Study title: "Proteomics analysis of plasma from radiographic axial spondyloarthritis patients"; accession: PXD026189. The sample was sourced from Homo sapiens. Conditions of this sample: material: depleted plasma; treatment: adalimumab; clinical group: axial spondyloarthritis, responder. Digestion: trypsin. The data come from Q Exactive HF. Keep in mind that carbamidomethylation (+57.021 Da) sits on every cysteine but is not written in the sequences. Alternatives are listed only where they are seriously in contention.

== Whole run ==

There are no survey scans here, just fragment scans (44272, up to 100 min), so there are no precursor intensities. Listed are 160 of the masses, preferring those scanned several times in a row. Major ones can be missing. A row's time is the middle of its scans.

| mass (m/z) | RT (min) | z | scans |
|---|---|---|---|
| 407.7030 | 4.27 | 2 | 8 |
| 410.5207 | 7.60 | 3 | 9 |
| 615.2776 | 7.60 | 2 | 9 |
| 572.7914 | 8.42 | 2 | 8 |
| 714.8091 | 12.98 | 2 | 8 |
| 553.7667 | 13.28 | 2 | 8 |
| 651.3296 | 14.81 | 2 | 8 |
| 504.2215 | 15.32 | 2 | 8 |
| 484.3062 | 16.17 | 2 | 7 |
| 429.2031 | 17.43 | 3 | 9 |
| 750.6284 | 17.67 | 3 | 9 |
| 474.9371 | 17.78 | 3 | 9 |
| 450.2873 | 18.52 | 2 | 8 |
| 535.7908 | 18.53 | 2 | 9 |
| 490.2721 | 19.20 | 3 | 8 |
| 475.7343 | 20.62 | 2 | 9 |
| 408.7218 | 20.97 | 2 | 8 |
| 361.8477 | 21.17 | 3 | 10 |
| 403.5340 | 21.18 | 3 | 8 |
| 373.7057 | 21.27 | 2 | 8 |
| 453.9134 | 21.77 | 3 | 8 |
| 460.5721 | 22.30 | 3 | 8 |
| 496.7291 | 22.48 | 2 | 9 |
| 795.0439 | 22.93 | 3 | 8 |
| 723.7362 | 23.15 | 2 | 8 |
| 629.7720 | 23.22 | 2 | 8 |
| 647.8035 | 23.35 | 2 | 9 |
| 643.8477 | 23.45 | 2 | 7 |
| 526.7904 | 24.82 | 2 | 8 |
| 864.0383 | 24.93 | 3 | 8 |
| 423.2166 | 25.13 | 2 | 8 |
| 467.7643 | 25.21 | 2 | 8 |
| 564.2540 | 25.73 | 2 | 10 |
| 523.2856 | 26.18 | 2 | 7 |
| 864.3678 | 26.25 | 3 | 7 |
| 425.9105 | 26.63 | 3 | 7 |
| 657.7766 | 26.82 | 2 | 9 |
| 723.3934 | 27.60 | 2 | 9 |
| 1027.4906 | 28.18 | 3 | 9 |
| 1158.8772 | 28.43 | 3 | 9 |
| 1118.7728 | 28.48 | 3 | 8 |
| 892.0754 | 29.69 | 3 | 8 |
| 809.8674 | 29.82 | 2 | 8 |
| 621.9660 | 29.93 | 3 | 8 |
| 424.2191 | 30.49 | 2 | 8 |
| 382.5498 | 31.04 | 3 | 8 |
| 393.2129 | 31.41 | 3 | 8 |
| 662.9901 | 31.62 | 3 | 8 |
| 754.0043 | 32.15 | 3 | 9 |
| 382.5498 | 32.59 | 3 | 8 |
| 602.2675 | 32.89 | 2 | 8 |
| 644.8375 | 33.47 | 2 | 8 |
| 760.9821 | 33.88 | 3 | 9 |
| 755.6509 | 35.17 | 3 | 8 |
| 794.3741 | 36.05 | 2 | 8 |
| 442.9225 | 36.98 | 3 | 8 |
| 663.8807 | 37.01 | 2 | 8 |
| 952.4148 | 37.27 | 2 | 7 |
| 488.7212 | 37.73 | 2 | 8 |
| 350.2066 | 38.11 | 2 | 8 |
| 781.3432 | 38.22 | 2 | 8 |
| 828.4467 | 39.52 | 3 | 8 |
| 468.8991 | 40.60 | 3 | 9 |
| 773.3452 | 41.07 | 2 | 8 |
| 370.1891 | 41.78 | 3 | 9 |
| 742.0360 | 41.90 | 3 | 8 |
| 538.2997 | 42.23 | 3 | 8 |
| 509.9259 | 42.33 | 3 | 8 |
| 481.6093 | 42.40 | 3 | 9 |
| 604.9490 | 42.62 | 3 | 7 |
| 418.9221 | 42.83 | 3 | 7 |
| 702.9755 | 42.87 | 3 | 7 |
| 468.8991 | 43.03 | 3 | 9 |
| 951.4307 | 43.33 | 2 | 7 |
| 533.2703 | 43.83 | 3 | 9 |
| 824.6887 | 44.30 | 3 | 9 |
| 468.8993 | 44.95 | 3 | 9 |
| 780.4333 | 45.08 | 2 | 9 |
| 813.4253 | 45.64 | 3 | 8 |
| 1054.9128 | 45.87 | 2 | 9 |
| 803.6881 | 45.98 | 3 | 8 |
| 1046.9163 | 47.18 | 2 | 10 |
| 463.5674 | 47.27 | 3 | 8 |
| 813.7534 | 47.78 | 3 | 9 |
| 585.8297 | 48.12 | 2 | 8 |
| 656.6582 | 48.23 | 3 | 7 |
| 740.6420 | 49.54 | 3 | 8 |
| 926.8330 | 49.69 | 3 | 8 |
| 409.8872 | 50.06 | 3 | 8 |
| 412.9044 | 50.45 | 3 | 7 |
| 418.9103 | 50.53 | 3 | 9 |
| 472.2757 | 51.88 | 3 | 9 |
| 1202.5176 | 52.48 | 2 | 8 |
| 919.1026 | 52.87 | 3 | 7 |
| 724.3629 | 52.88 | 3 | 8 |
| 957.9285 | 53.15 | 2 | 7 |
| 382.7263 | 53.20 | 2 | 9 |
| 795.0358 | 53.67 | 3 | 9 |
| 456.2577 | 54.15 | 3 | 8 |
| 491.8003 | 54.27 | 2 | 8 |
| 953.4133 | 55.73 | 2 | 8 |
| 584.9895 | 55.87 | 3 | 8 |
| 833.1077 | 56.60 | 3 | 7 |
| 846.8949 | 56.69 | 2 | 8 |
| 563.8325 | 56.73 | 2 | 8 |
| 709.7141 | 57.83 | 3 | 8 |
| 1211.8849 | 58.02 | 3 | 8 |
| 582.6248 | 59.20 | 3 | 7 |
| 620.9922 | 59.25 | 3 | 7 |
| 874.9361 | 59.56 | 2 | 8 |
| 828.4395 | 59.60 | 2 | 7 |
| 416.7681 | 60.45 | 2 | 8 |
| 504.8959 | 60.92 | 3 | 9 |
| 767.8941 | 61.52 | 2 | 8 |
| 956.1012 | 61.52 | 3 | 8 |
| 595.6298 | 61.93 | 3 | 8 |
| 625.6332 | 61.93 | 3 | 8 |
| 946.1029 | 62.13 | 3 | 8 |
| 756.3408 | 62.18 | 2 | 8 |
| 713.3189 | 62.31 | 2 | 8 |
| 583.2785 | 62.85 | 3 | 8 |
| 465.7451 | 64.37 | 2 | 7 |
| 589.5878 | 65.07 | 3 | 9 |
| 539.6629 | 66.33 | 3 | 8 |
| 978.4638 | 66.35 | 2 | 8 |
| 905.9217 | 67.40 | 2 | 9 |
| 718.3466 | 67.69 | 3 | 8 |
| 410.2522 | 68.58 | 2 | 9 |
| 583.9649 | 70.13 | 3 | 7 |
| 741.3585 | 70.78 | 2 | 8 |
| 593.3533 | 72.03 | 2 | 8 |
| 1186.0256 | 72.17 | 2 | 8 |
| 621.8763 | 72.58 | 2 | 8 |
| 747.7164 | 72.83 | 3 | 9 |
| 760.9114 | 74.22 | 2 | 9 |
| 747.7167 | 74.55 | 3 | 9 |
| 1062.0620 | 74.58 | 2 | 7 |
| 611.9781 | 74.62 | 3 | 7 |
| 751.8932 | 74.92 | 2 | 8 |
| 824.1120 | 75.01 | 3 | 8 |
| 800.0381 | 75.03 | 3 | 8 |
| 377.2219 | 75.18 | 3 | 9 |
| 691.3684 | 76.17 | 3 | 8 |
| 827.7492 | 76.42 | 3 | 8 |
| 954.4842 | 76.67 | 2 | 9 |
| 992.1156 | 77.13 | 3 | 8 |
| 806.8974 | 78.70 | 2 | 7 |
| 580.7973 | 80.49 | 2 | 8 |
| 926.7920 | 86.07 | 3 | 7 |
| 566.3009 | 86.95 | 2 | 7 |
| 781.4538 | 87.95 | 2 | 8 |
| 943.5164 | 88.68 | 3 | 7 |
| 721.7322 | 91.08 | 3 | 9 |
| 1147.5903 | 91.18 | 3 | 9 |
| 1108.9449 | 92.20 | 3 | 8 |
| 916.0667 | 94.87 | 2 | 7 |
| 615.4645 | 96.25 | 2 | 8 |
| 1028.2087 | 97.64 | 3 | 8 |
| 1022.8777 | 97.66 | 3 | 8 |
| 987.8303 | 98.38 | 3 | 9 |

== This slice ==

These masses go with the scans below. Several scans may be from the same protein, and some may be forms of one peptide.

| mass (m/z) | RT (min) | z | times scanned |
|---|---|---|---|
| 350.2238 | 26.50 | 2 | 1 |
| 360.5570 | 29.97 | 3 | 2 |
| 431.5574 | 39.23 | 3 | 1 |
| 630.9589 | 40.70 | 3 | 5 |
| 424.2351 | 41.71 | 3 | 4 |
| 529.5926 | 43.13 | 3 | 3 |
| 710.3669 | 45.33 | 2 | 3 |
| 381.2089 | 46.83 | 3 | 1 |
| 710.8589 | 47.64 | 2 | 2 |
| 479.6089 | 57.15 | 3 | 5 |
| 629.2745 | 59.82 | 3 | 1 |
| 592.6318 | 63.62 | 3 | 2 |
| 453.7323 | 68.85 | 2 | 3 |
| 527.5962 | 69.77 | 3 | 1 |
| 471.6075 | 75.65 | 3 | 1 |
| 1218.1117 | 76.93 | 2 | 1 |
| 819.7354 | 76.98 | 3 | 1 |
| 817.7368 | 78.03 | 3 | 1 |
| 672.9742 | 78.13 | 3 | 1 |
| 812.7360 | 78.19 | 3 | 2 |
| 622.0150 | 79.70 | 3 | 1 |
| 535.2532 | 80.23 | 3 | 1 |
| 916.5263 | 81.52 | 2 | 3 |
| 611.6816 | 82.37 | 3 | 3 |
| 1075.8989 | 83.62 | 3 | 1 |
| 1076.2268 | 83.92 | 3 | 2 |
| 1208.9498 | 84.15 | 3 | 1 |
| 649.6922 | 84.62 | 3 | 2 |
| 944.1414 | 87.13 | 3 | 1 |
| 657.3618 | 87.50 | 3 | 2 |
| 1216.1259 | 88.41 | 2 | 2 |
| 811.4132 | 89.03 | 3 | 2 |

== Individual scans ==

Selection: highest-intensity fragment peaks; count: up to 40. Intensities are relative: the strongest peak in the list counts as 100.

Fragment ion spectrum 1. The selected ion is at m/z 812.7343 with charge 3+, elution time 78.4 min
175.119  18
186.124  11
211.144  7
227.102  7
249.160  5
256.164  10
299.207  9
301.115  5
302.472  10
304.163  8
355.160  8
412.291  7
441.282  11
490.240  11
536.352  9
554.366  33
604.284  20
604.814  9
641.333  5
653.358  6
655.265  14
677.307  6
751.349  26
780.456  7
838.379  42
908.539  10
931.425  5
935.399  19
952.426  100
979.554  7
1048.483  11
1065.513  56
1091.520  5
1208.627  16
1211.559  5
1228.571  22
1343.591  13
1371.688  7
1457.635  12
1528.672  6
Assignments:
y1	175.12
y2	304.16
y3	490.24
y4	604.28
y5	751.35
y6	838.38
y7	952.43
y8	1065.51
y9	1228.57
y10	1343.59
y11	1457.64
y12	1528.67
b3	256.16
b5	441.28
b6	554.37
b8	780.46
b10	979.55
b12	1208.63
b12^2+	604.81
b13	1371.69
y7-NH3	935.40
y8-NH3	1048.48
y9-NH3	1211.56
b6-H2O	536.35
int(GK)	186.12
int(LP)	211.14
int(PQ[Deamidated])	227.10
int(LGK)	299.21
int(AND)	301.12
int(PQ[Deamidated]Q)	355.16
int(LGKL)	412.29
int(PQ[Deamidated]QAND)	655.27
Best hit: AALGKLPQ[Deamidated]QANDYLNSFNWER
Estimated confidence: highly likely
Runners-up: AALGKLPQQ[Deamidated]ANDYLNSFNWER, less likely
The fragments leave the site open.
Source protein: Apolipoprotein B-100 (APOB, P04114)

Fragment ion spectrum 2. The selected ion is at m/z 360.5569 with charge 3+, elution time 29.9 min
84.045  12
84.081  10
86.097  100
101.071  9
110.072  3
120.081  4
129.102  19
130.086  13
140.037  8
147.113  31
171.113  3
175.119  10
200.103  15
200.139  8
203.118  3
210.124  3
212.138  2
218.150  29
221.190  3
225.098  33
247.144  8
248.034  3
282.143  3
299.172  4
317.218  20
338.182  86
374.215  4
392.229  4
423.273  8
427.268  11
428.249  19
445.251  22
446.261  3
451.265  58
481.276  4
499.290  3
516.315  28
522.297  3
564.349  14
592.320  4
Assignments:
y1	147.11
y2	218.15
y3	317.22
y5	516.32
b2	225.10
b3	338.18
b4	451.27
b5	564.35
y1-H2O	129.10
y1-NH3	130.09
y2-H2O	200.14
y4-H2O	427.27
y4-NH3	428.25
y5-NH3	499.29
a4	423.27
int(VA)	171.11
int(AQ)	200.10
int(AQV)	299.17
imm. Q-NH3	84.05
imm. K-NH3	84.08
imm. L/I	86.10
imm. Q	101.07
imm. H	110.07
Best hit: SHLIIAQVAK
Estimated confidence: almost certain
Runners-up: none found
Source protein: Biotinidase (BTD, P43251)

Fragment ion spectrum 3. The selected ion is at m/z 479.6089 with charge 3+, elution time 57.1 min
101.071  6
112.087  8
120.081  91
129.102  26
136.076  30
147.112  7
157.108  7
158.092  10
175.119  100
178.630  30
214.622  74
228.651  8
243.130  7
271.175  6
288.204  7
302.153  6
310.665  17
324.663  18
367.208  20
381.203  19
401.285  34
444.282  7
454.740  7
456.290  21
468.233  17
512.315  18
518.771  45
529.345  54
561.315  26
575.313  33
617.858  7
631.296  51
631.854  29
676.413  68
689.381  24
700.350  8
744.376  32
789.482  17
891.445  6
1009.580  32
Assignments:
y1	175.12
y2	288.20
y3	401.29
y4	529.35
y5	676.41
y8	1009.58
b2^2+	157.11
b3^2+	214.62
b4^2+	243.13
b5^2+	324.66
b6^2+	381.20
b7^2+	454.74
b8^2+	518.77
b9^2+	575.31
b10^2+	631.85
y1-NH3	158.09
y2-NH3	271.18
y4-NH3	512.32
b4-NH3	468.23
b5-NH3	631.30
b6-NH3	744.38
b7-NH3	891.45
imm. Q	101.07
imm. R-NH3	112.09
imm. F	120.08
imm. Y	136.08
Best hit: RRDGYLFQLLR
Estimated confidence: almost certain
Runners-up: none found
Source protein: Histidine-rich glycoprotein (HRG, P04196)

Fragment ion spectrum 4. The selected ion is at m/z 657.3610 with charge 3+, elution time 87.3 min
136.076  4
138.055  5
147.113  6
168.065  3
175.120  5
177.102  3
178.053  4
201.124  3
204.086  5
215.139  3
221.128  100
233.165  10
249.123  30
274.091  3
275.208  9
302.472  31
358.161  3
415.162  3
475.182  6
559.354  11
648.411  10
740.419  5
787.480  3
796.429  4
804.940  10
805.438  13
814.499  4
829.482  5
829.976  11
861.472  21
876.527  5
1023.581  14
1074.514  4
Assignments:
y1	147.11
y2	275.21
y5	648.41
y7	876.53
y8	1023.58
y12^2+	740.42
y13^2+	804.94
y14^2+	861.47
b2	249.12
y13-NH3^2+	796.43
y14-CH4SO^2+	829.48
a2	221.13
int(IED)	358.16
y13^2+ 13C	805.44
Best hit: TFIEDVNKFLDM[Oxidation]LIKK
Estimated confidence: almost certain
Runners-up: none found
Source protein: Apolipoprotein B-100 (APOB, P04114)

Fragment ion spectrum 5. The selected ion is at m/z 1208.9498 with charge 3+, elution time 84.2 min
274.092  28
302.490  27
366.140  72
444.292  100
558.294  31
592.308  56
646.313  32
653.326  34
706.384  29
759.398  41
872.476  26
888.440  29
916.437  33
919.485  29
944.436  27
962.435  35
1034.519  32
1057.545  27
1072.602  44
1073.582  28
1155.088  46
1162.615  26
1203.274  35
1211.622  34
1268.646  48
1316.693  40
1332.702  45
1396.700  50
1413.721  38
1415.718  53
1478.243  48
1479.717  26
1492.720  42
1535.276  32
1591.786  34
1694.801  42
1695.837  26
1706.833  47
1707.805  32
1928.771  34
Assignments:
y4	444.29
y6	706.38
y8	919.49
y9	1034.52
y10	1162.62
y12	1332.70
y21^2+	1155.09
y22^2+	1211.62
y25^2+	1396.70
y26^2+	1478.24
y28^2+	1591.79
b11	1316.69
b6-NH3	653.33
b8-NH3	944.44
prec-NH3^3+	1203.27
Best hit: DKAQNLYQELLTQEGQASFQGLKDNVFDGLVR
Estimated confidence: highly likely
Runners-up: none found
Source protein: Apolipoprotein B-100 (APOB, P04114)

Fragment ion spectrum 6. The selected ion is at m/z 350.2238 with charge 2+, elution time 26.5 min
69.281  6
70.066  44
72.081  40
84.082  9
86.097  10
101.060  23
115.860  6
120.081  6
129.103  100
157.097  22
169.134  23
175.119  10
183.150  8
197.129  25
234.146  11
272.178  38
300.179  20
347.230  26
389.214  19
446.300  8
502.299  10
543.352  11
Assignments:
y2	234.15
y3	347.23
y4	446.30
y5	543.35
y5^2+	272.18
b2	157.10
a2	129.10
int(VP-CO)	169.13
int(VP)	197.13
imm. P	70.07
imm. V	72.08
imm. K-NH3	84.08
imm. L/I	86.10
Best hit: GVPVISK
Estimated confidence: highly likely
Runners-up: none found
Source protein: Inter-alpha-trypsin inhibitor heavy chain H2 (ITIH2, P19823)

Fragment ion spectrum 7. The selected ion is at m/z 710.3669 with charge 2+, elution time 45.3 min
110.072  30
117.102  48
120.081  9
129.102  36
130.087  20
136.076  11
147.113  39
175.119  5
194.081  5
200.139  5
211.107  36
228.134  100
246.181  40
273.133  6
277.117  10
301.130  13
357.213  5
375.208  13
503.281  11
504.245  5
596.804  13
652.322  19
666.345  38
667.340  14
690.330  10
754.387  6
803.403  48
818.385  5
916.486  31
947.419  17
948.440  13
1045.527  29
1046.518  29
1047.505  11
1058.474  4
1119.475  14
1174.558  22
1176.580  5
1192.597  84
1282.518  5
Assignments:
y1	147.11
y2	246.18
y4	503.28
y5	666.35
y6	803.40
y7	916.49
y9	1192.60
y9^2+	596.80
b2	228.13
b4	504.25
b6	754.39
b9	1174.56
y1-H2O	129.10
y1-NH3	130.09
y3-H2O	357.21
y10-NH3^2+	652.32
b2-NH3	211.11
a2	200.14
int(HY-CO)	273.13
int(FE)	277.12
int(HY)	301.13
imm. H	110.07
imm. F	120.08
imm. Y	136.08
Best hit: VQFELHYQEVK
Estimated confidence: almost certain
Runners-up: none found
Source protein: Inter-alpha-trypsin inhibitor heavy chain H2 (ITIH2, P19823)

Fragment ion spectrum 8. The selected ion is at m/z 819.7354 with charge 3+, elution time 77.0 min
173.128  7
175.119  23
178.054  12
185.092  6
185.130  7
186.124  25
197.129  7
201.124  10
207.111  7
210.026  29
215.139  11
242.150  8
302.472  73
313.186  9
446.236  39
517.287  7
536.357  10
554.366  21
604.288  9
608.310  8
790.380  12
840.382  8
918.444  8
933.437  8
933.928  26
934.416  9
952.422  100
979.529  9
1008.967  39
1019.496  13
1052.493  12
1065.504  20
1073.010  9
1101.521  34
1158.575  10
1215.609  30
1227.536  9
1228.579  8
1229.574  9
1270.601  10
Assignments:
y1	175.12
y4	604.29
y7	952.42
y8	1065.50
y9	1228.58
y16^2+	1008.97
y17^2+	1073.01
y18^2+	1101.52
b4	313.19
b6	554.37
y7-H2O	934.42
b6-H2O	536.36
b17-H2O^2+	918.44
int(AL)	185.13
int(GK)	186.12
int(ALG)	242.15
y9 13C	1229.57
Best hit: AALGKLPQQANDYLNSFNWER, carrying a sodium ion in place of a proton (+21.982 Da) at an undetermined site
Estimated confidence: about even
Runners-up: none found
Source protein: Apolipoprotein B-100 (APOB, P04114), if the peptide is right

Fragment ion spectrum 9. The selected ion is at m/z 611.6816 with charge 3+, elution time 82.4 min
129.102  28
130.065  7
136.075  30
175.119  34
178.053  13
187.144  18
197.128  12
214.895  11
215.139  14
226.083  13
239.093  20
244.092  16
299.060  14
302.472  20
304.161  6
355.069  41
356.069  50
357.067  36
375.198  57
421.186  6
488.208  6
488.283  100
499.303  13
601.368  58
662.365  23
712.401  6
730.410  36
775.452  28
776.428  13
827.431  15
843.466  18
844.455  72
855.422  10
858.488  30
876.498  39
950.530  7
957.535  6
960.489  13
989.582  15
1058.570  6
Assignments:
y1	175.12
y2	304.16
y3	375.20
y4	488.28
y5	601.37
y6	730.41
y7	844.46
y8	957.54
b4	499.30
b5	662.37
b6	775.45
b7	876.50
b8	989.58
y6-H2O	712.40
y7-NH3	827.43
b7-H2O	858.49
int(LT-CO)	187.14
int(LT-H2O)	197.13
int(LT)	215.14
int(NQ[Deamidated])	244.09
int(WAY)	421.19
imm. Y	136.08
Best hit: KLWAYLTINQ[Deamidated]LLAER
Estimated confidence: almost certain
Runners-up: none found
Source protein: Inter-alpha-trypsin inhibitor heavy chain H2 (ITIH2, P19823)

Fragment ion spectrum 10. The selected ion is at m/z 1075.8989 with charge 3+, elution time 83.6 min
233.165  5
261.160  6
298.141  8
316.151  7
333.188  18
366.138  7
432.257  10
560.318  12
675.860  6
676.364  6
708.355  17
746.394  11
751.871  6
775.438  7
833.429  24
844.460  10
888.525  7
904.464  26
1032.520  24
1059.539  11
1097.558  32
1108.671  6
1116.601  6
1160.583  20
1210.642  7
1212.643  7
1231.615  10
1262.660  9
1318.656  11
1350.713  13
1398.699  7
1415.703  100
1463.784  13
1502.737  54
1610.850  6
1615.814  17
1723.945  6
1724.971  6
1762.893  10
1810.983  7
Assignments:
y3	333.19
y4	432.26
y5	560.32
y6	746.39
y7	833.43
y8	904.46
y9	1032.52
y10	1160.58
y11	1231.62
y12	1318.66
y13	1415.70
y13^2+	708.36
y14	1502.74
y14^2+	751.87
y15	1615.81
y16	1762.89
b7	775.44
b8	888.53
b10	1116.60
b12	1350.71
b12^2+	675.86
b13	1463.78
b14	1610.85
b15	1723.95
b16	1810.98
y13-NH3	1398.70
b11-NH3	1262.66
int(FL-CO)	233.17
int(FL)	261.16
b12^2+ 13C	676.36
Best hit: LTGKIDFLNNYALFLSPSAQQASWQVSAR
Estimated confidence: almost certain
Runners-up: none found
Source protein: Apolipoprotein B-100 (APOB, P04114)

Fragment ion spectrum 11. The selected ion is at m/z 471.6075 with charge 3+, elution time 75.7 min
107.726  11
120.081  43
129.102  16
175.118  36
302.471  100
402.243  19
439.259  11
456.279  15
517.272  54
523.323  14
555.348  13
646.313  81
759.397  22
Assignments:
y1	175.12
y3	402.24
y4	517.27
y5	646.31
y6	759.40
b4	456.28
b5	555.35
Best hit: QTIIVVLEN[Deamidated]VQR
Estimated confidence: highly likely
Runners-up: QTIIVVLENVQ[Deamidated]R, less likely
The fragments leave the site open.
Source protein: Apolipoprotein B-100 (APOB, P04114)

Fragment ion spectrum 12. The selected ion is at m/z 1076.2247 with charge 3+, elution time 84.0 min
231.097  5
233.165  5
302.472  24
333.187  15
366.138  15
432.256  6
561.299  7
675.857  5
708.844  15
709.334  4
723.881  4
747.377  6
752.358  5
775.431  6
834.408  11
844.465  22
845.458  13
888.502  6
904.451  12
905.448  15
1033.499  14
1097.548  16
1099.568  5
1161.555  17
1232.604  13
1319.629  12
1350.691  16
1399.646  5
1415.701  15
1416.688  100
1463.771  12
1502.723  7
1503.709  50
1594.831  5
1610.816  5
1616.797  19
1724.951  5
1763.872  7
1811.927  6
Against scan 10, this peptide measures about 0.98 Da heavier. Shared peaks include scan 10's b7, b12, b12^2+, b13, y3 and y4. Moved by the same mass: scan 10's y5 to 561.30, y6 to 747.38, y7 to 834.41, y8 to 905.45, y9 to 1033.50.
Assignments:
y3	333.19
y4	432.26
y5	561.30
y6	747.38
y7	834.41
y8	905.45
y9	1033.50
y10	1161.56
y11	1232.60
y12	1319.63
y13	1416.69
y13^2+	708.84
y14	1503.71
y14^2+	752.36
y15	1616.80
y16	1763.87
b7	775.43
b8	888.50
b12	1350.69
b12^2+	675.86
b13	1463.77
y13-NH3	1399.65
b10-NH3	1099.57
b13-NH3^2+	723.88
Best hit: LTGKIDFLNNYALFLSPSAQQASWQ[Deamidated]VSAR
Estimated confidence: almost certain
Runners-up: none found
Source protein: Apolipoprotein B-100 (APOB, P04114)

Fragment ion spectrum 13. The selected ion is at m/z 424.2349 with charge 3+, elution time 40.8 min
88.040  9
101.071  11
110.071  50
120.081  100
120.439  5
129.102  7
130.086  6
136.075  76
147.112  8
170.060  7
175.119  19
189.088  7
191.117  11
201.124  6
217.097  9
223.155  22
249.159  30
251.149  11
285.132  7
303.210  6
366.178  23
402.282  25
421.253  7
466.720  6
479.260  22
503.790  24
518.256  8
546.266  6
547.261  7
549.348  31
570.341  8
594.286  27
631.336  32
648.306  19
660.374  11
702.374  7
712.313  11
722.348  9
Assignments:
y1	147.11
y2	303.21
y3	402.28
y4	549.35
b2	251.15
b3	366.18
b4	479.26
b5	594.29
b6	722.35
y1-H2O	129.10
y1-NH3	130.09
y5-NH3	660.37
a2	223.16
imm. D	88.04
imm. Q	101.07
imm. H	110.07
imm. F	120.08
Best hit: HIN[Deamidated]IDQFVRK
Estimated confidence: almost certain
Runners-up: none found
Source protein: Apolipoprotein B-100 (APOB, P04114)

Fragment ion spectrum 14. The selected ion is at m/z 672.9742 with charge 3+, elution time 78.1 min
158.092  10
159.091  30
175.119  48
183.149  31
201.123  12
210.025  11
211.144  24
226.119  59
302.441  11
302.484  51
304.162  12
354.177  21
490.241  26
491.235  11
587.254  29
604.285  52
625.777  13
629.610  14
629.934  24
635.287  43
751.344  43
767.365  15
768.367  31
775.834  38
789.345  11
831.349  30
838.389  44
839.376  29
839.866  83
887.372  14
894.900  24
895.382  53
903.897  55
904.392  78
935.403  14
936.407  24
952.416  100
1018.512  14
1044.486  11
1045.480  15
Relative to scan 1, this peptide measures about 419.28 Da lighter. Shared peaks include that scan's y1, y2, y3, y4, y5 and y6. Shifted by that mass: that scan's b12 to 789.35 (b7 here), b13 to 952.42 (b8 here).
Assignments:
y1	175.12
y2	304.16
y3	490.24
y4	604.29
y5	751.34
y6	838.39
y12^2+	775.83
y13^2+	839.87
y14^2+	903.90
y15^3+	635.29
b2	211.14
b7	789.35
b8	952.42
y1-NH3	158.09
y4-NH3	587.25
y13-NH3^2+	831.35
y14-H2O^2+	894.90
y14-NH3^2+	895.38
a2	183.15
int(PQ)	226.12
int(PQQ)	354.18
imm. W	159.09
y14^2+ 13C	904.39
Best hit: LPQQANDYLNSFNWER, carrying a sodium ion in place of a proton (+21.982 Da) at an undetermined site
Estimated confidence: highly likely
Runners-up: none found
Source protein: Apolipoprotein B-100 (APOB, P04114)

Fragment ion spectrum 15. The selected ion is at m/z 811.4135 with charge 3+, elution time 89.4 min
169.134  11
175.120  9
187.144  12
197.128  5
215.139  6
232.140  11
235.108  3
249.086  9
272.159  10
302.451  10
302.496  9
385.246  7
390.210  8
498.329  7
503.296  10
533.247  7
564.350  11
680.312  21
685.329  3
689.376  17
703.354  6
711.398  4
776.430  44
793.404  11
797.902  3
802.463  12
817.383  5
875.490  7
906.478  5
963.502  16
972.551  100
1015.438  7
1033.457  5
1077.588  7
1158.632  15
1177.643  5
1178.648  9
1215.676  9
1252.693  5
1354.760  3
Assignments:
y1	175.12
y4	564.35
y6	776.43
y8	972.55
y9	1158.63
b2	215.14
b7	817.38
b9	1033.46
b2-H2O	197.13
b6-H2O	685.33
b9-H2O	1015.44
a2	187.14
Best hit: TIDQ[Deamidated]MLNSELQWPVPDIYLR
Estimated confidence: about even
Runners-up: TIDQMLN[Deamidated]SELQWPVPDIYLR, less likely
The fragments leave the site open.
Source protein: Apolipoprotein B-100 (APOB, P04114)

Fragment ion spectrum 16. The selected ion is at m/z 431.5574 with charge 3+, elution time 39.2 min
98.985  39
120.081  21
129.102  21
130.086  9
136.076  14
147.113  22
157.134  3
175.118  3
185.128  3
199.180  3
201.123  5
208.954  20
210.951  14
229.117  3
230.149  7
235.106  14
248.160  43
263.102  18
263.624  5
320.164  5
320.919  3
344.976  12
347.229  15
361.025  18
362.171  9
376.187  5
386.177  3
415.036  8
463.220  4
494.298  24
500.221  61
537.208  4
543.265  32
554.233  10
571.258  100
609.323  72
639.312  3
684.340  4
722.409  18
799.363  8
Assignments:
y1	147.11
y2	248.16
y3	347.23
y4	494.30
y5	609.32
y6	722.41
b3	386.18
b4	500.22
b5	571.26
b6	684.34
b7	799.36
y1-H2O	129.10
y1-NH3	130.09
y2-H2O	230.15
b5-NH3	554.23
a5	543.27
int(AL-CO)	157.13
int(AL)	185.13
int(VT)	201.12
int(LD)	229.12
int(DF-CO)	235.11
int(DF)	263.10
int(DFV)	362.17
int(LDF)	376.19
int(DFVT)	463.22
imm. F	120.08
Best hit: N[Deamidated]RNNALDFVTK
Estimated confidence: about even
Runners-up: NRN[Deamidated]NALDFVTK, about even
The fragments leave the site open.
Source protein: Apolipoprotein B-100 (APOB, P04114)

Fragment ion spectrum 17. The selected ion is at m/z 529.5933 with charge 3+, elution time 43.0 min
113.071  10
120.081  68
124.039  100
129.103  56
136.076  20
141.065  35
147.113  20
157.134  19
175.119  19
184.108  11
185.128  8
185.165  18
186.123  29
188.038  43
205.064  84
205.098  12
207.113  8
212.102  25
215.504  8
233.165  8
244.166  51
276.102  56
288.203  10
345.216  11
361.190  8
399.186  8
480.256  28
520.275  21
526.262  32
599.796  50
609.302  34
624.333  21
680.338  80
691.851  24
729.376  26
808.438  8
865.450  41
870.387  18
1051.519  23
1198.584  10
Assignments:
y1	175.12
y4	480.26
y5	609.30
y6	680.34
y7	808.44
y8	865.45
y10	1051.52
y10^2+	526.26
y11	1198.58
y11^2+	599.80
y13^2+	691.85
b2	205.06
b3	276.10
b2-CH4SO	141.07
b3-CH4SO	212.10
int(AL-CO)	157.13
int(AL)	185.13
int(GK)	186.12
int(FG)	205.10
imm. F	120.08
Best hit: GM[Oxidation]ALFGEGKAEFTGR
Estimated confidence: almost certain
Runners-up: none found
Source protein: Apolipoprotein B-100 (APOB, P04114)

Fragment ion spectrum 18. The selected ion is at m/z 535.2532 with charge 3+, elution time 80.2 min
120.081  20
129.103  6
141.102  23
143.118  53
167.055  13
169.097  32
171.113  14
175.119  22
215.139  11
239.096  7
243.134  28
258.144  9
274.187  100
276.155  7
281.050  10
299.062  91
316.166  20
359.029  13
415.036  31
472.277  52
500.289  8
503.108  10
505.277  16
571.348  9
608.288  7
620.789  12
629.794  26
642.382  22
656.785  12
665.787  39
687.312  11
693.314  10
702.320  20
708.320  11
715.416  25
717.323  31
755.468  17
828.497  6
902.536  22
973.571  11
Assignments:
y1	175.12
y2	274.19
y11^2+	608.29
y13^2+	717.32
b2	171.11
b3	258.14
y13-H2O^2+	708.32
a2	143.12
imm. F	120.08
Best hit: AVSMPSFSILGSDVR with a calcium ion in place of two protons (+37.947 Da) (unlocalised)
Estimated confidence: about even
Runners-up: none found
Source protein: Apolipoprotein B-100 (APOB, P04114), if the peptide is right

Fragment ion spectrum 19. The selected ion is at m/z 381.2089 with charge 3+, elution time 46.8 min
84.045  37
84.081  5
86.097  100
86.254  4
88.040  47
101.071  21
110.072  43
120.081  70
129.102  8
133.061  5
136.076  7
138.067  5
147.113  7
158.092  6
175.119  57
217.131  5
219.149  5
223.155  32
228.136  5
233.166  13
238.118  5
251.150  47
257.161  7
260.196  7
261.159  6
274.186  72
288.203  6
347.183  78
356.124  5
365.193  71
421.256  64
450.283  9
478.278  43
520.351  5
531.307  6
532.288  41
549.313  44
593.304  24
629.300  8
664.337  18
Assignments:
y1	175.12
y2	274.19
y3	421.26
y4	549.31
y5	664.34
b2	251.15
b3	365.19
b4	478.28
b5	593.30
y1-NH3	158.09
y2-NH3	257.16
y4-H2O	531.31
y4-NH3	532.29
b3-H2O	347.18
a2	223.16
a4	450.28
int(IN)	228.14
imm. Q-NH3	84.05
imm. L/I	86.10
imm. D	88.04
imm. Q	101.07
imm. H	110.07
imm. F	120.08
Best hit: HINIDQFVR
Estimated confidence: almost certain
Runners-up: none found
Source protein: Apolipoprotein B-100 (APOB, P04114)

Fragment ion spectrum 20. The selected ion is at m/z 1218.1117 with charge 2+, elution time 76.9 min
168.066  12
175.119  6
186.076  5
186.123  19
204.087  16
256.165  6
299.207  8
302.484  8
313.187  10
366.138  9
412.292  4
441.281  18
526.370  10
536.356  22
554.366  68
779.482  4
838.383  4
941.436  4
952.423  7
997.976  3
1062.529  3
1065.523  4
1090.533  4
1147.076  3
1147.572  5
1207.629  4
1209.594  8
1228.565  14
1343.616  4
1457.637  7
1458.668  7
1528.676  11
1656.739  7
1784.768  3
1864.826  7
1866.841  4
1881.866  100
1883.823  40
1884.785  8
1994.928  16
Relative to scan 1, this peptide measures about 0.97 Da lighter. Recurring here: scan 1's y1, y6, y7, y8, y9, y10, y11 and y12. Moved by the same mass: that scan's b8 to 779.48, b12 to 1207.63.
Assignments:
y1	175.12
y6	838.38
y7	952.42
y8	1065.52
y9	1228.57
y10	1343.62
y11	1457.64
y12	1528.68
y13	1656.74
y14	1784.77
y15	1881.87
y15^2+	941.44
y16	1994.93
y16^2+	997.98
y18^2+	1090.53
y19^2+	1147.08
b3	256.17
b4	313.19
b5	441.28
b6	554.37
b8	779.48
b12	1207.63
y15-NH3	1864.83
b6-H2O	536.36
a6	526.37
prec-NH3^2+	1209.59
int(GK)	186.12
int(LGK)	299.21
int(LGKL)	412.29
y19^2+ 13C	1147.57
Best hit: AALGKLPQQANDYLNSFNWER
Estimated confidence: almost certain
Runners-up: none found
Source protein: Apolipoprotein B-100 (APOB, P04114)

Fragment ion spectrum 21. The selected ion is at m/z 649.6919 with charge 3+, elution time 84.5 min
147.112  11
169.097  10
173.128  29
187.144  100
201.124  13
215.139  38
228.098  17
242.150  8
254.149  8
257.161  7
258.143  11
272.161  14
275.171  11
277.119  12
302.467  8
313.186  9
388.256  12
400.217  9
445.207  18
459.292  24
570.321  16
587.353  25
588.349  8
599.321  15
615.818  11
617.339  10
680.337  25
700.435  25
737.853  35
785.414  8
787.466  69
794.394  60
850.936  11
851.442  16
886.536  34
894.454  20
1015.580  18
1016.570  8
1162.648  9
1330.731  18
Assignments:
y1	147.11
y2	275.17
y3	388.26
y4	459.29
y5	587.35
y6	700.44
y7	787.47
y8	886.54
y9	1015.58
y10	1162.65
y12	1330.73
b2	215.14
b6	617.34
y2-H2O	257.16
y2-NH3	258.14
y5-NH3	570.32
b6-H2O	599.32
a2	187.14
int(PA)	169.10
int(SL-CO)	173.13
int(SL)	201.12
int(LQ)	242.15
int(LGT-H2O)	254.15
int(LGT)	272.16
int(FE)	277.12
int(LQA)	313.19
int(SLQA)	400.22
int(PAFE)	445.21
Best hit: TILGTMPAFEVSLQALQK
Estimated confidence: almost certain
Runners-up: none found
Source protein: Apolipoprotein B-100 (APOB, P04114)

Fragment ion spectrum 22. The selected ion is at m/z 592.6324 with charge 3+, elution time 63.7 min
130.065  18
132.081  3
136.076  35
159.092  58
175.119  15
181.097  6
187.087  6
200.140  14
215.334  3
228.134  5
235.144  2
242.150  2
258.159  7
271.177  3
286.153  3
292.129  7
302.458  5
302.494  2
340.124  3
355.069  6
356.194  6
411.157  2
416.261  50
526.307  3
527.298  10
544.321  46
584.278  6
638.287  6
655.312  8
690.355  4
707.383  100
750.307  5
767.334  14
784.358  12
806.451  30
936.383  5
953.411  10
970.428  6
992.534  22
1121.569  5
Assignments:
y1	175.12
y4	416.26
y5	544.32
y6	707.38
y7	806.45
y8	992.53
y9	1121.57
b2	228.13
b3	356.19
b5	584.28
b6	655.31
b7	784.36
b8	970.43
y2-NH3	271.18
y5-NH3	527.30
y6-NH3	690.36
b6-NH3	638.29
b7-NH3	767.33
b8-NH3	953.41
a2	200.14
int(LQ)	242.15
int(WV-CO)	258.16
int(WV)	286.15
int(YQ)	292.13
imm. Y	136.08
imm. W	159.09
Best hit: NLQNNAEWVYQGAIR
Estimated confidence: almost certain
Runners-up: none found
Source protein: Apolipoprotein B-100 (APOB, P04114)

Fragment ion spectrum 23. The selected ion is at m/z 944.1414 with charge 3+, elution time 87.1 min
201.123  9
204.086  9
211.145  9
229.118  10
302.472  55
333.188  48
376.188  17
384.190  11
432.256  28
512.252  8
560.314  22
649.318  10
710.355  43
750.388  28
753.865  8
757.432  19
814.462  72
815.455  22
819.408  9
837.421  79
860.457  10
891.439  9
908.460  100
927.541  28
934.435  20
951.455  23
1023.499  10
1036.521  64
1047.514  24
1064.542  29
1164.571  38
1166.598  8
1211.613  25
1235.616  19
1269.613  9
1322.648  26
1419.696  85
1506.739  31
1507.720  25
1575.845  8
Against scan 10, the neutral mass is about 395.27 Da lighter. Recurring here: scan 10's y3, y4 and y5.
Assignments:
y3	333.19
y4	432.26
y5	560.31
y6	750.39
y7	837.42
y8	908.46
y9	1036.52
y10	1164.57
y11	1235.62
y12	1322.65
y13	1419.70
y13^2+	710.36
y14	1506.74
y14^2+	753.87
b2	229.12
b3	376.19
b8	951.46
b9	1064.54
b10	1211.61
y7-H2O	819.41
y8-NH3	891.44
b8-NH3	934.44
b9-NH3	1047.51
a2	201.12
int(PSAQ)	384.19
Best hit: IDFLNNYALFLSPSAQQASW[Trp->Kynurenin]QVSAR
Estimated confidence: highly likely
Runners-up: none found
Source protein: Apolipoprotein B-100 (APOB, P04114)

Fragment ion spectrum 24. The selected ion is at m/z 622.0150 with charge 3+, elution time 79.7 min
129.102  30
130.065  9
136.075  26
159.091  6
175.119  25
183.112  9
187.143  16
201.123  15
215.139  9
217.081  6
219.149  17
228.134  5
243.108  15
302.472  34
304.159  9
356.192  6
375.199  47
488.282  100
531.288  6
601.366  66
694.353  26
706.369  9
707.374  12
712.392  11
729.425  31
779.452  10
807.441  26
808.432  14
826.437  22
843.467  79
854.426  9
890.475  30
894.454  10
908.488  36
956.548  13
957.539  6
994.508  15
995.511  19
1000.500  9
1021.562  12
Against scan 9, the neutral mass is about 31.00 Da heavier. The peaks in common include that scan's y1, y2, y3, y4 and y5.
Assignments:
y1	175.12
y2	304.16
y3	375.20
y4	488.28
y5	601.37
y6	729.43
y7	843.47
y8	956.55
b4	531.29
b5	694.35
b6	807.44
b7	908.49
b8	1021.56
y6-NH3	712.39
y7-NH3	826.44
b7-H2O	890.48
int(LT-CO)	187.14
int(LT)	215.14
int(IN)	228.13
int(NQ)	243.11
int(INQ)	356.19
imm. Y	136.08
imm. W	159.09
Best hit: KLW[Dioxidation]AYLTINQLLAER
Estimated confidence: highly likely
Runners-up: none found
Source protein: Inter-alpha-trypsin inhibitor heavy chain H2 (ITIH2, P19823)

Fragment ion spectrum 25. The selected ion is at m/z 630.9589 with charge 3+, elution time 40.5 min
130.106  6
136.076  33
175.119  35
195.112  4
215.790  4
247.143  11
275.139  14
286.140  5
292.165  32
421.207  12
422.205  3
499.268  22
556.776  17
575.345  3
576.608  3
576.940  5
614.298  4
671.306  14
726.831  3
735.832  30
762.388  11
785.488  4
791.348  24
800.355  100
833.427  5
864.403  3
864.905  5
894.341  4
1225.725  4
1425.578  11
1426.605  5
Assignments:
y1	175.12
y3^2+	195.11
y8^2+	499.27
y9^2+	556.78
y10^2+	614.30
y11^2+	671.31
y12^2+	735.83
y13^2+	800.36
y14^2+	864.40
b2	292.17
b3	421.21
b7	894.34
y6-NH3	762.39
y7-NH3	833.43
y12-H2O^2+	726.83
y13-H2O^2+	791.35
b2-NH3	275.14
imm. Y	136.08
y14^2+ 13C	864.91
Best hit: YKEENDDFASFRVDR
Estimated confidence: almost certain
Runners-up: none found
Source protein: Histidine-rich glycoprotein (HRG, P04196)

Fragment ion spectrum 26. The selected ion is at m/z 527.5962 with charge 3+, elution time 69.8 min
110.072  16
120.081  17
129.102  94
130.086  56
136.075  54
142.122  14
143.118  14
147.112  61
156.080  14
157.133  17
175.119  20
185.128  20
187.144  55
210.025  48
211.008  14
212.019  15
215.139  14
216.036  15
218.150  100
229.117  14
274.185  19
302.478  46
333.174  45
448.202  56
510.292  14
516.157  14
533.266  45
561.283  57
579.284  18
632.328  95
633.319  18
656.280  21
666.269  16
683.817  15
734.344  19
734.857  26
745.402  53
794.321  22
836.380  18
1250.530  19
Assignments:
y1	147.11
y2	218.15
y3	333.17
y4	448.20
y5	561.28
y6	632.33
y7	745.40
y12^2+	683.82
y13^2+	734.34
b2	215.14
b7	836.38
y1-H2O	129.10
y1-NH3	130.09
a2	187.14
int(IA-CO)	157.13
int(IA)	185.13
int(DI)	229.12
Best hit: ITENDIQIALDDAK plus a sodium ion in place of a proton (+21.982 Da), site not determined
Estimated confidence: highly likely
Runners-up: none found
Source protein: Apolipoprotein B-100 (APOB, P04114)

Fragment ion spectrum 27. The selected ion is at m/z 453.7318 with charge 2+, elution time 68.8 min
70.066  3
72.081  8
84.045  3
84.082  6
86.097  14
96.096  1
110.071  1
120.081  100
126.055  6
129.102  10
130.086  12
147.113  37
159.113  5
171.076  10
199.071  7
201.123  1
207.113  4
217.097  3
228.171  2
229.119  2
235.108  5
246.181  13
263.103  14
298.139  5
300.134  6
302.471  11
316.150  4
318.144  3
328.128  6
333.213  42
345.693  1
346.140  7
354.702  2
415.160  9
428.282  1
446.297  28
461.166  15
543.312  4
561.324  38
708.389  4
Assignments:
y1	147.11
y2	246.18
y3	333.21
y4	446.30
y5	561.32
y6	708.39
y6^2+	354.70
b2	199.07
b3	346.14
b4	461.17
y1-H2O	129.10
y1-NH3	130.09
y2-H2O	228.17
y4-H2O	428.28
y5-H2O	543.31
y6-H2O^2+	345.69
b3-H2O	328.13
a1	84.05
a2	171.08
a3	318.14
int(LS)	201.12
int(SF-CO)	207.11
int(SF-H2O)	217.10
int(DL)	229.12
int(SF)	235.11
int(FD)	263.10
int(DLS-H2O)	298.14
int(DLS)	316.15
imm. V	72.08
imm. K-NH3	84.08
imm. L/I	86.10
imm. F	120.08
Best hit: [Gln->pyro-Glu]-QSFDLSVK
Estimated confidence: almost certain
Runners-up: none found
Source protein: Apolipoprotein B-100 (APOB, P04114)

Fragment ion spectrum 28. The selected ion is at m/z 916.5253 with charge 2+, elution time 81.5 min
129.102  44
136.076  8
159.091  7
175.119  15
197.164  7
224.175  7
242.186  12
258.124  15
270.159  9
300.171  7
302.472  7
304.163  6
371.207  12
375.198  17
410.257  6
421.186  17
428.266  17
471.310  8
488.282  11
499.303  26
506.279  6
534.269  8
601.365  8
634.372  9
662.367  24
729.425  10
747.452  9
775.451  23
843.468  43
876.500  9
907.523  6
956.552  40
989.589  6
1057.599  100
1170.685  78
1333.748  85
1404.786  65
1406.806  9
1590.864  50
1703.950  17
Compared with scan 9, this peptide measures about 0.99 Da lighter. The peaks in common include scan 9's b6, b7, b8, y1, y2, y3, y4 and y5. Shifted by that mass: that scan's y6 to 729.43, y7 to 843.47, y8 to 956.55.
Assignments:
y1	175.12
y2	304.16
y3	375.20
y4	488.28
y5	601.37
y6	729.43
y7	843.47
y8	956.55
y9	1057.60
y10	1170.69
y11	1333.75
y12	1404.79
y13	1590.86
y14	1703.95
b2	242.19
b3	428.27
b4	499.30
b5	662.37
b6	775.45
b7	876.50
b8	989.59
b2-H2O	224.18
b3-H2O	410.26
a4	471.31
a5	634.37
a6	747.45
prec-H2O^2+	907.52
int(WA)	258.12
int(LW)	300.17
int(LWA)	371.21
int(WAY)	421.19
int(LWAY)	534.27
imm. Y	136.08
imm. W	159.09
Best hit: KLWAYLTINQLLAER
Estimated confidence: almost certain
Runners-up: none found
Source protein: Inter-alpha-trypsin inhibitor heavy chain H2 (ITIH2, P19823)

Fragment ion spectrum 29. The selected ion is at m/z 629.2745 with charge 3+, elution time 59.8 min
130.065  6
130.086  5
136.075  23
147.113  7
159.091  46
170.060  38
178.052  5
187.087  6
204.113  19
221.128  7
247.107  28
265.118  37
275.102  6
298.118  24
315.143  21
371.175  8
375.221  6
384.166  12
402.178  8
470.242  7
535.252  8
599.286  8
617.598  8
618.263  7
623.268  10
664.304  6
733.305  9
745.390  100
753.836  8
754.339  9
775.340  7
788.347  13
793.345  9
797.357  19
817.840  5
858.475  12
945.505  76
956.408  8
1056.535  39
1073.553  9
Assignments:
y1	147.11
y11^2+	618.26
y14^2+	753.84
y15^2+	797.36
y1-NH3	130.09
y15-H2O^2+	788.35
b2-H2O	275.10
a2	265.12
prec-H2O^3+	623.27
imm. Y	136.08
y14^2+ 13C	754.34
Best hit: EYSGTIASEANTYLNSK and a calcium ion in place of two protons (+37.947 Da), position not fixed by the fragments
Estimated confidence: about even
Runners-up: none found
Source protein: Apolipoprotein B-100 (APOB, P04114), if the peptide is right

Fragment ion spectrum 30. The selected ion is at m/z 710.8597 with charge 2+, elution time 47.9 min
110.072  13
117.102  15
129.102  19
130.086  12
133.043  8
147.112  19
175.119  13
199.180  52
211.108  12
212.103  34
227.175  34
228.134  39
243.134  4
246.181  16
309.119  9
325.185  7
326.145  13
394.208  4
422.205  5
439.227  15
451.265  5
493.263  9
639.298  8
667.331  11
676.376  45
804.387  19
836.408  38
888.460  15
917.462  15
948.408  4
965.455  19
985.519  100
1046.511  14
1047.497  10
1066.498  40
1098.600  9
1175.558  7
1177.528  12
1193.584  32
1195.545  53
Compared with scan 7, the neutral mass is about 0.99 Da heavier. The peaks in common include scan 7's b2, y1 and y2. Shifted by that mass: that scan's b9 to 1175.56, y5 to 667.33, y6 to 804.39, y9 to 1193.58.
Assignments:
y1	147.11
y2	246.18
y5	667.33
y6	804.39
y9	1193.58
b2	228.13
b7	917.46
b8	1046.51
b9	1175.56
y1-H2O	129.10
y1-NH3	130.09
b2-NH3	211.11
imm. H	110.07
Best hit: VQFELHYQ[Deamidated]EVK
Estimated confidence: highly likely
Runners-up: none found
Source protein: Inter-alpha-trypsin inhibitor heavy chain H2 (ITIH2, P19823)

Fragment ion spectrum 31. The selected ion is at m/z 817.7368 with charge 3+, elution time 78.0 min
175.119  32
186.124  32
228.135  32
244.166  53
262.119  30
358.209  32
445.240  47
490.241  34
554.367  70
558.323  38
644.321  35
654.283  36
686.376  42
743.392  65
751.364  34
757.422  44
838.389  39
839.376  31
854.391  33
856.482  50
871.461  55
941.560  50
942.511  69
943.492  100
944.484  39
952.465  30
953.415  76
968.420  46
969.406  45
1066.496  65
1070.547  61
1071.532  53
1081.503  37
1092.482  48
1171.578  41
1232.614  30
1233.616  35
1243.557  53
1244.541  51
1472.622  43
Assignments:
y2	244.17
y3	358.21
y4	445.24
y5	558.32
y6	686.38
y7	757.42
y8	871.46
y9	942.51
y10	1071.53
b6	644.32
b7	743.39
b8	856.48
b11	1232.61
b15-H2O^2+	838.39
b11 13C	1233.62
Best hit: GESKLEVLNFDFQ[Deamidated]ANAQLSNPK via the M+1 peak
Estimated confidence: less likely
Runners-up: GESKLEVLN[Deamidated]FDFQ[Deamidated]ANAQLSNPK, less likely; GESKLEVLN[Deamidated]FDFQANAQLSNPK via the M+1 peak, less likely
The 1 Da shift has two readings: isotope or deamidation.
Source protein: Apolipoprotein B-100 (APOB, P04114), if the peptide is right

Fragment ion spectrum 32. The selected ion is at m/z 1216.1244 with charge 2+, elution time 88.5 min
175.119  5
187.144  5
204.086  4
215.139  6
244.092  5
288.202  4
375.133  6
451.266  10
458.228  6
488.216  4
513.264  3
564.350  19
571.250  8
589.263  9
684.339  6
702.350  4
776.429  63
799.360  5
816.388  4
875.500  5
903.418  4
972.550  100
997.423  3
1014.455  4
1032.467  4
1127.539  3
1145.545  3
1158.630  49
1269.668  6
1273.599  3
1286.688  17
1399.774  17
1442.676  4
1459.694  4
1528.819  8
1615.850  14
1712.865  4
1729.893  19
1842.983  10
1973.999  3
Assignments:
y1	175.12
y2	288.20
y3	451.27
y4	564.35
y6	776.43
y7	875.50
y8	972.55
y9	1158.63
y10	1286.69
y11	1399.77
y12	1528.82
y13	1615.85
y14	1729.89
y15	1842.98
y16	1974.00
b2	215.14
b4	458.23
b5	589.26
b6	702.35
b7	816.39
b8	903.42
b9	1032.47
b10	1145.55
b11	1273.60
b12	1459.69
y10-NH3	1269.67
y14-NH3	1712.87
b5-H2O	571.25
b6-H2O	684.34
b7-NH3	799.36
b9-H2O	1014.46
b10-H2O	1127.54
b12-NH3	1442.68
a2	187.14
int(DQ)	244.09
int(DQM)	375.13
int(IDQM)	488.22
Best hit: TIDQMLNSELQWPVPDIYLR
Estimated confidence: almost certain
Runners-up: none found
Source protein: Apolipoprotein B-100 (APOB, P04114)

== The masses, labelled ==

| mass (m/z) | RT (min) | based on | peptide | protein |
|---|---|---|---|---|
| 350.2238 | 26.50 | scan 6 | GVPVISK | ITIH2 |
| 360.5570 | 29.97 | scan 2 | SHLIIAQVAK | BTD |
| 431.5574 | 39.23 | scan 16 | N[Deamidated]RNNALDFVTK (site uncertain) | APOB |
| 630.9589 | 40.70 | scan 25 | YKEENDDFASFRVDR | HRG |
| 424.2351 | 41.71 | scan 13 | HIN[Deamidated]IDQFVRK | APOB |
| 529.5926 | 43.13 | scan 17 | GM[Oxidation]ALFGEGKAEFTGR | APOB |
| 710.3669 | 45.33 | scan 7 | VQFELHYQEVK | ITIH2 |
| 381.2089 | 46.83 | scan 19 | HINIDQFVR | APOB |
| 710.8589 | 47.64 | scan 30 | VQFELHYQ[Deamidated]EVK | ITIH2 |
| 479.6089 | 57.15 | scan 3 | RRDGYLFQLLR | HRG |
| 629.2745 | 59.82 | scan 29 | EYSGTIASEANTYLNSK and a calcium ion in place of two protons (+37.947 Da), position not fixed by the fragments (only a guess) | APOB, if the peptide is right |
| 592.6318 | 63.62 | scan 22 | NLQNNAEWVYQGAIR | APOB |
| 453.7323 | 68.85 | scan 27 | [Gln->pyro-Glu]-QSFDLSVK | APOB |
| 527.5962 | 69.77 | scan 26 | ITENDIQIALDDAK and a sodium ion in place of a proton (+21.982 Da), position not fixed by the fragments | APOB |
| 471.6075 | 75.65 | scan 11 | QTIIVVLEN[Deamidated]VQR (site uncertain) | APOB |
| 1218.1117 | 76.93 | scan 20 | AALGKLPQQANDYLNSFNWER | APOB |
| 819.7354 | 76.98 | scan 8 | AALGKLPQQANDYLNSFNWER and a sodium ion in place of a proton (+21.982 Da), position not fixed by the fragments (only a guess) | APOB, if the peptide is right |
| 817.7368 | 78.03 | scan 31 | GESKLEVLNFDFQ[Deamidated]ANAQLSNPK via the M+1 peak (only a guess) | APOB, if the peptide is right |
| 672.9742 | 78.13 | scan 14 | LPQQANDYLNSFNWER plus a sodium ion in place of a proton (+21.982 Da), site not determined | APOB |
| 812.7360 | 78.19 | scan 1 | AALGKLPQ[Deamidated]QANDYLNSFNWER (site uncertain) | APOB |
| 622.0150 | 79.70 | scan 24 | KLW[Dioxidation]AYLTINQLLAER | ITIH2 |
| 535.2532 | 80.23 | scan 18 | AVSMPSFSILGSDVR, carrying a calcium ion in place of two protons (+37.947 Da) at an undetermined site (only a guess) | APOB, if the peptide is right |
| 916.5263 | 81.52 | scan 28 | KLWAYLTINQLLAER | ITIH2 |
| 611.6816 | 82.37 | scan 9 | KLWAYLTINQ[Deamidated]LLAER | ITIH2 |
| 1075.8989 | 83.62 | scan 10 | LTGKIDFLNNYALFLSPSAQQASWQVSAR | APOB |
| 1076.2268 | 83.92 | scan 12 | LTGKIDFLNNYALFLSPSAQQASWQ[Deamidated]VSAR | APOB |
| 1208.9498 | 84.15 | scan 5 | DKAQNLYQELLTQEGQASFQGLKDNVFDGLVR | APOB |
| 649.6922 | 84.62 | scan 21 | TILGTMPAFEVSLQALQK | APOB |
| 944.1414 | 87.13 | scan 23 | IDFLNNYALFLSPSAQQASW[Trp->Kynurenin]QVSAR | APOB |
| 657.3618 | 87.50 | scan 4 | TFIEDVNKFLDM[Oxidation]LIKK | APOB |
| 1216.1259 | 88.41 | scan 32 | TIDQMLNSELQWPVPDIYLR | APOB |
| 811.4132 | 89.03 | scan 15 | TIDQ[Deamidated]MLNSELQWPVPDIYLR (site uncertain) | APOB |

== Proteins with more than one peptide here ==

- Scans 1, 4, 5, 10, 11, 12, 13, 14, 15, 16, 17, 19, 20, 21, 22, 23, 26, 27 and 32: 16 peptides of Apolipoprotein B-100 (APOB, P04114). These scans cover residues 2086-2097, 2101-2110, 2113-2133, 2151-2164, 2411-2426, 2592-2609, 2675-2694, 3006-3020, 3064-3092, 3167-3174, 3211-3221, 4107-4121 and 4146-4177 of its 4563 residues. Scans 8, 18, 29 and 31 may belong here too.
- Scans 3 and 25: 2 peptides of Histidine-rich glycoprotein (HRG, P04196). These scans cover residues 42-52 and 165-179 of its 525 residues.
- Scans 6, 7, 9, 24, 28 and 30: 3 peptides of Inter-alpha-trypsin inhibitor heavy chain H2 (ITIH2, P19823). These scans cover residues 177-187, 236-242 and 582-596 of its 946 residues.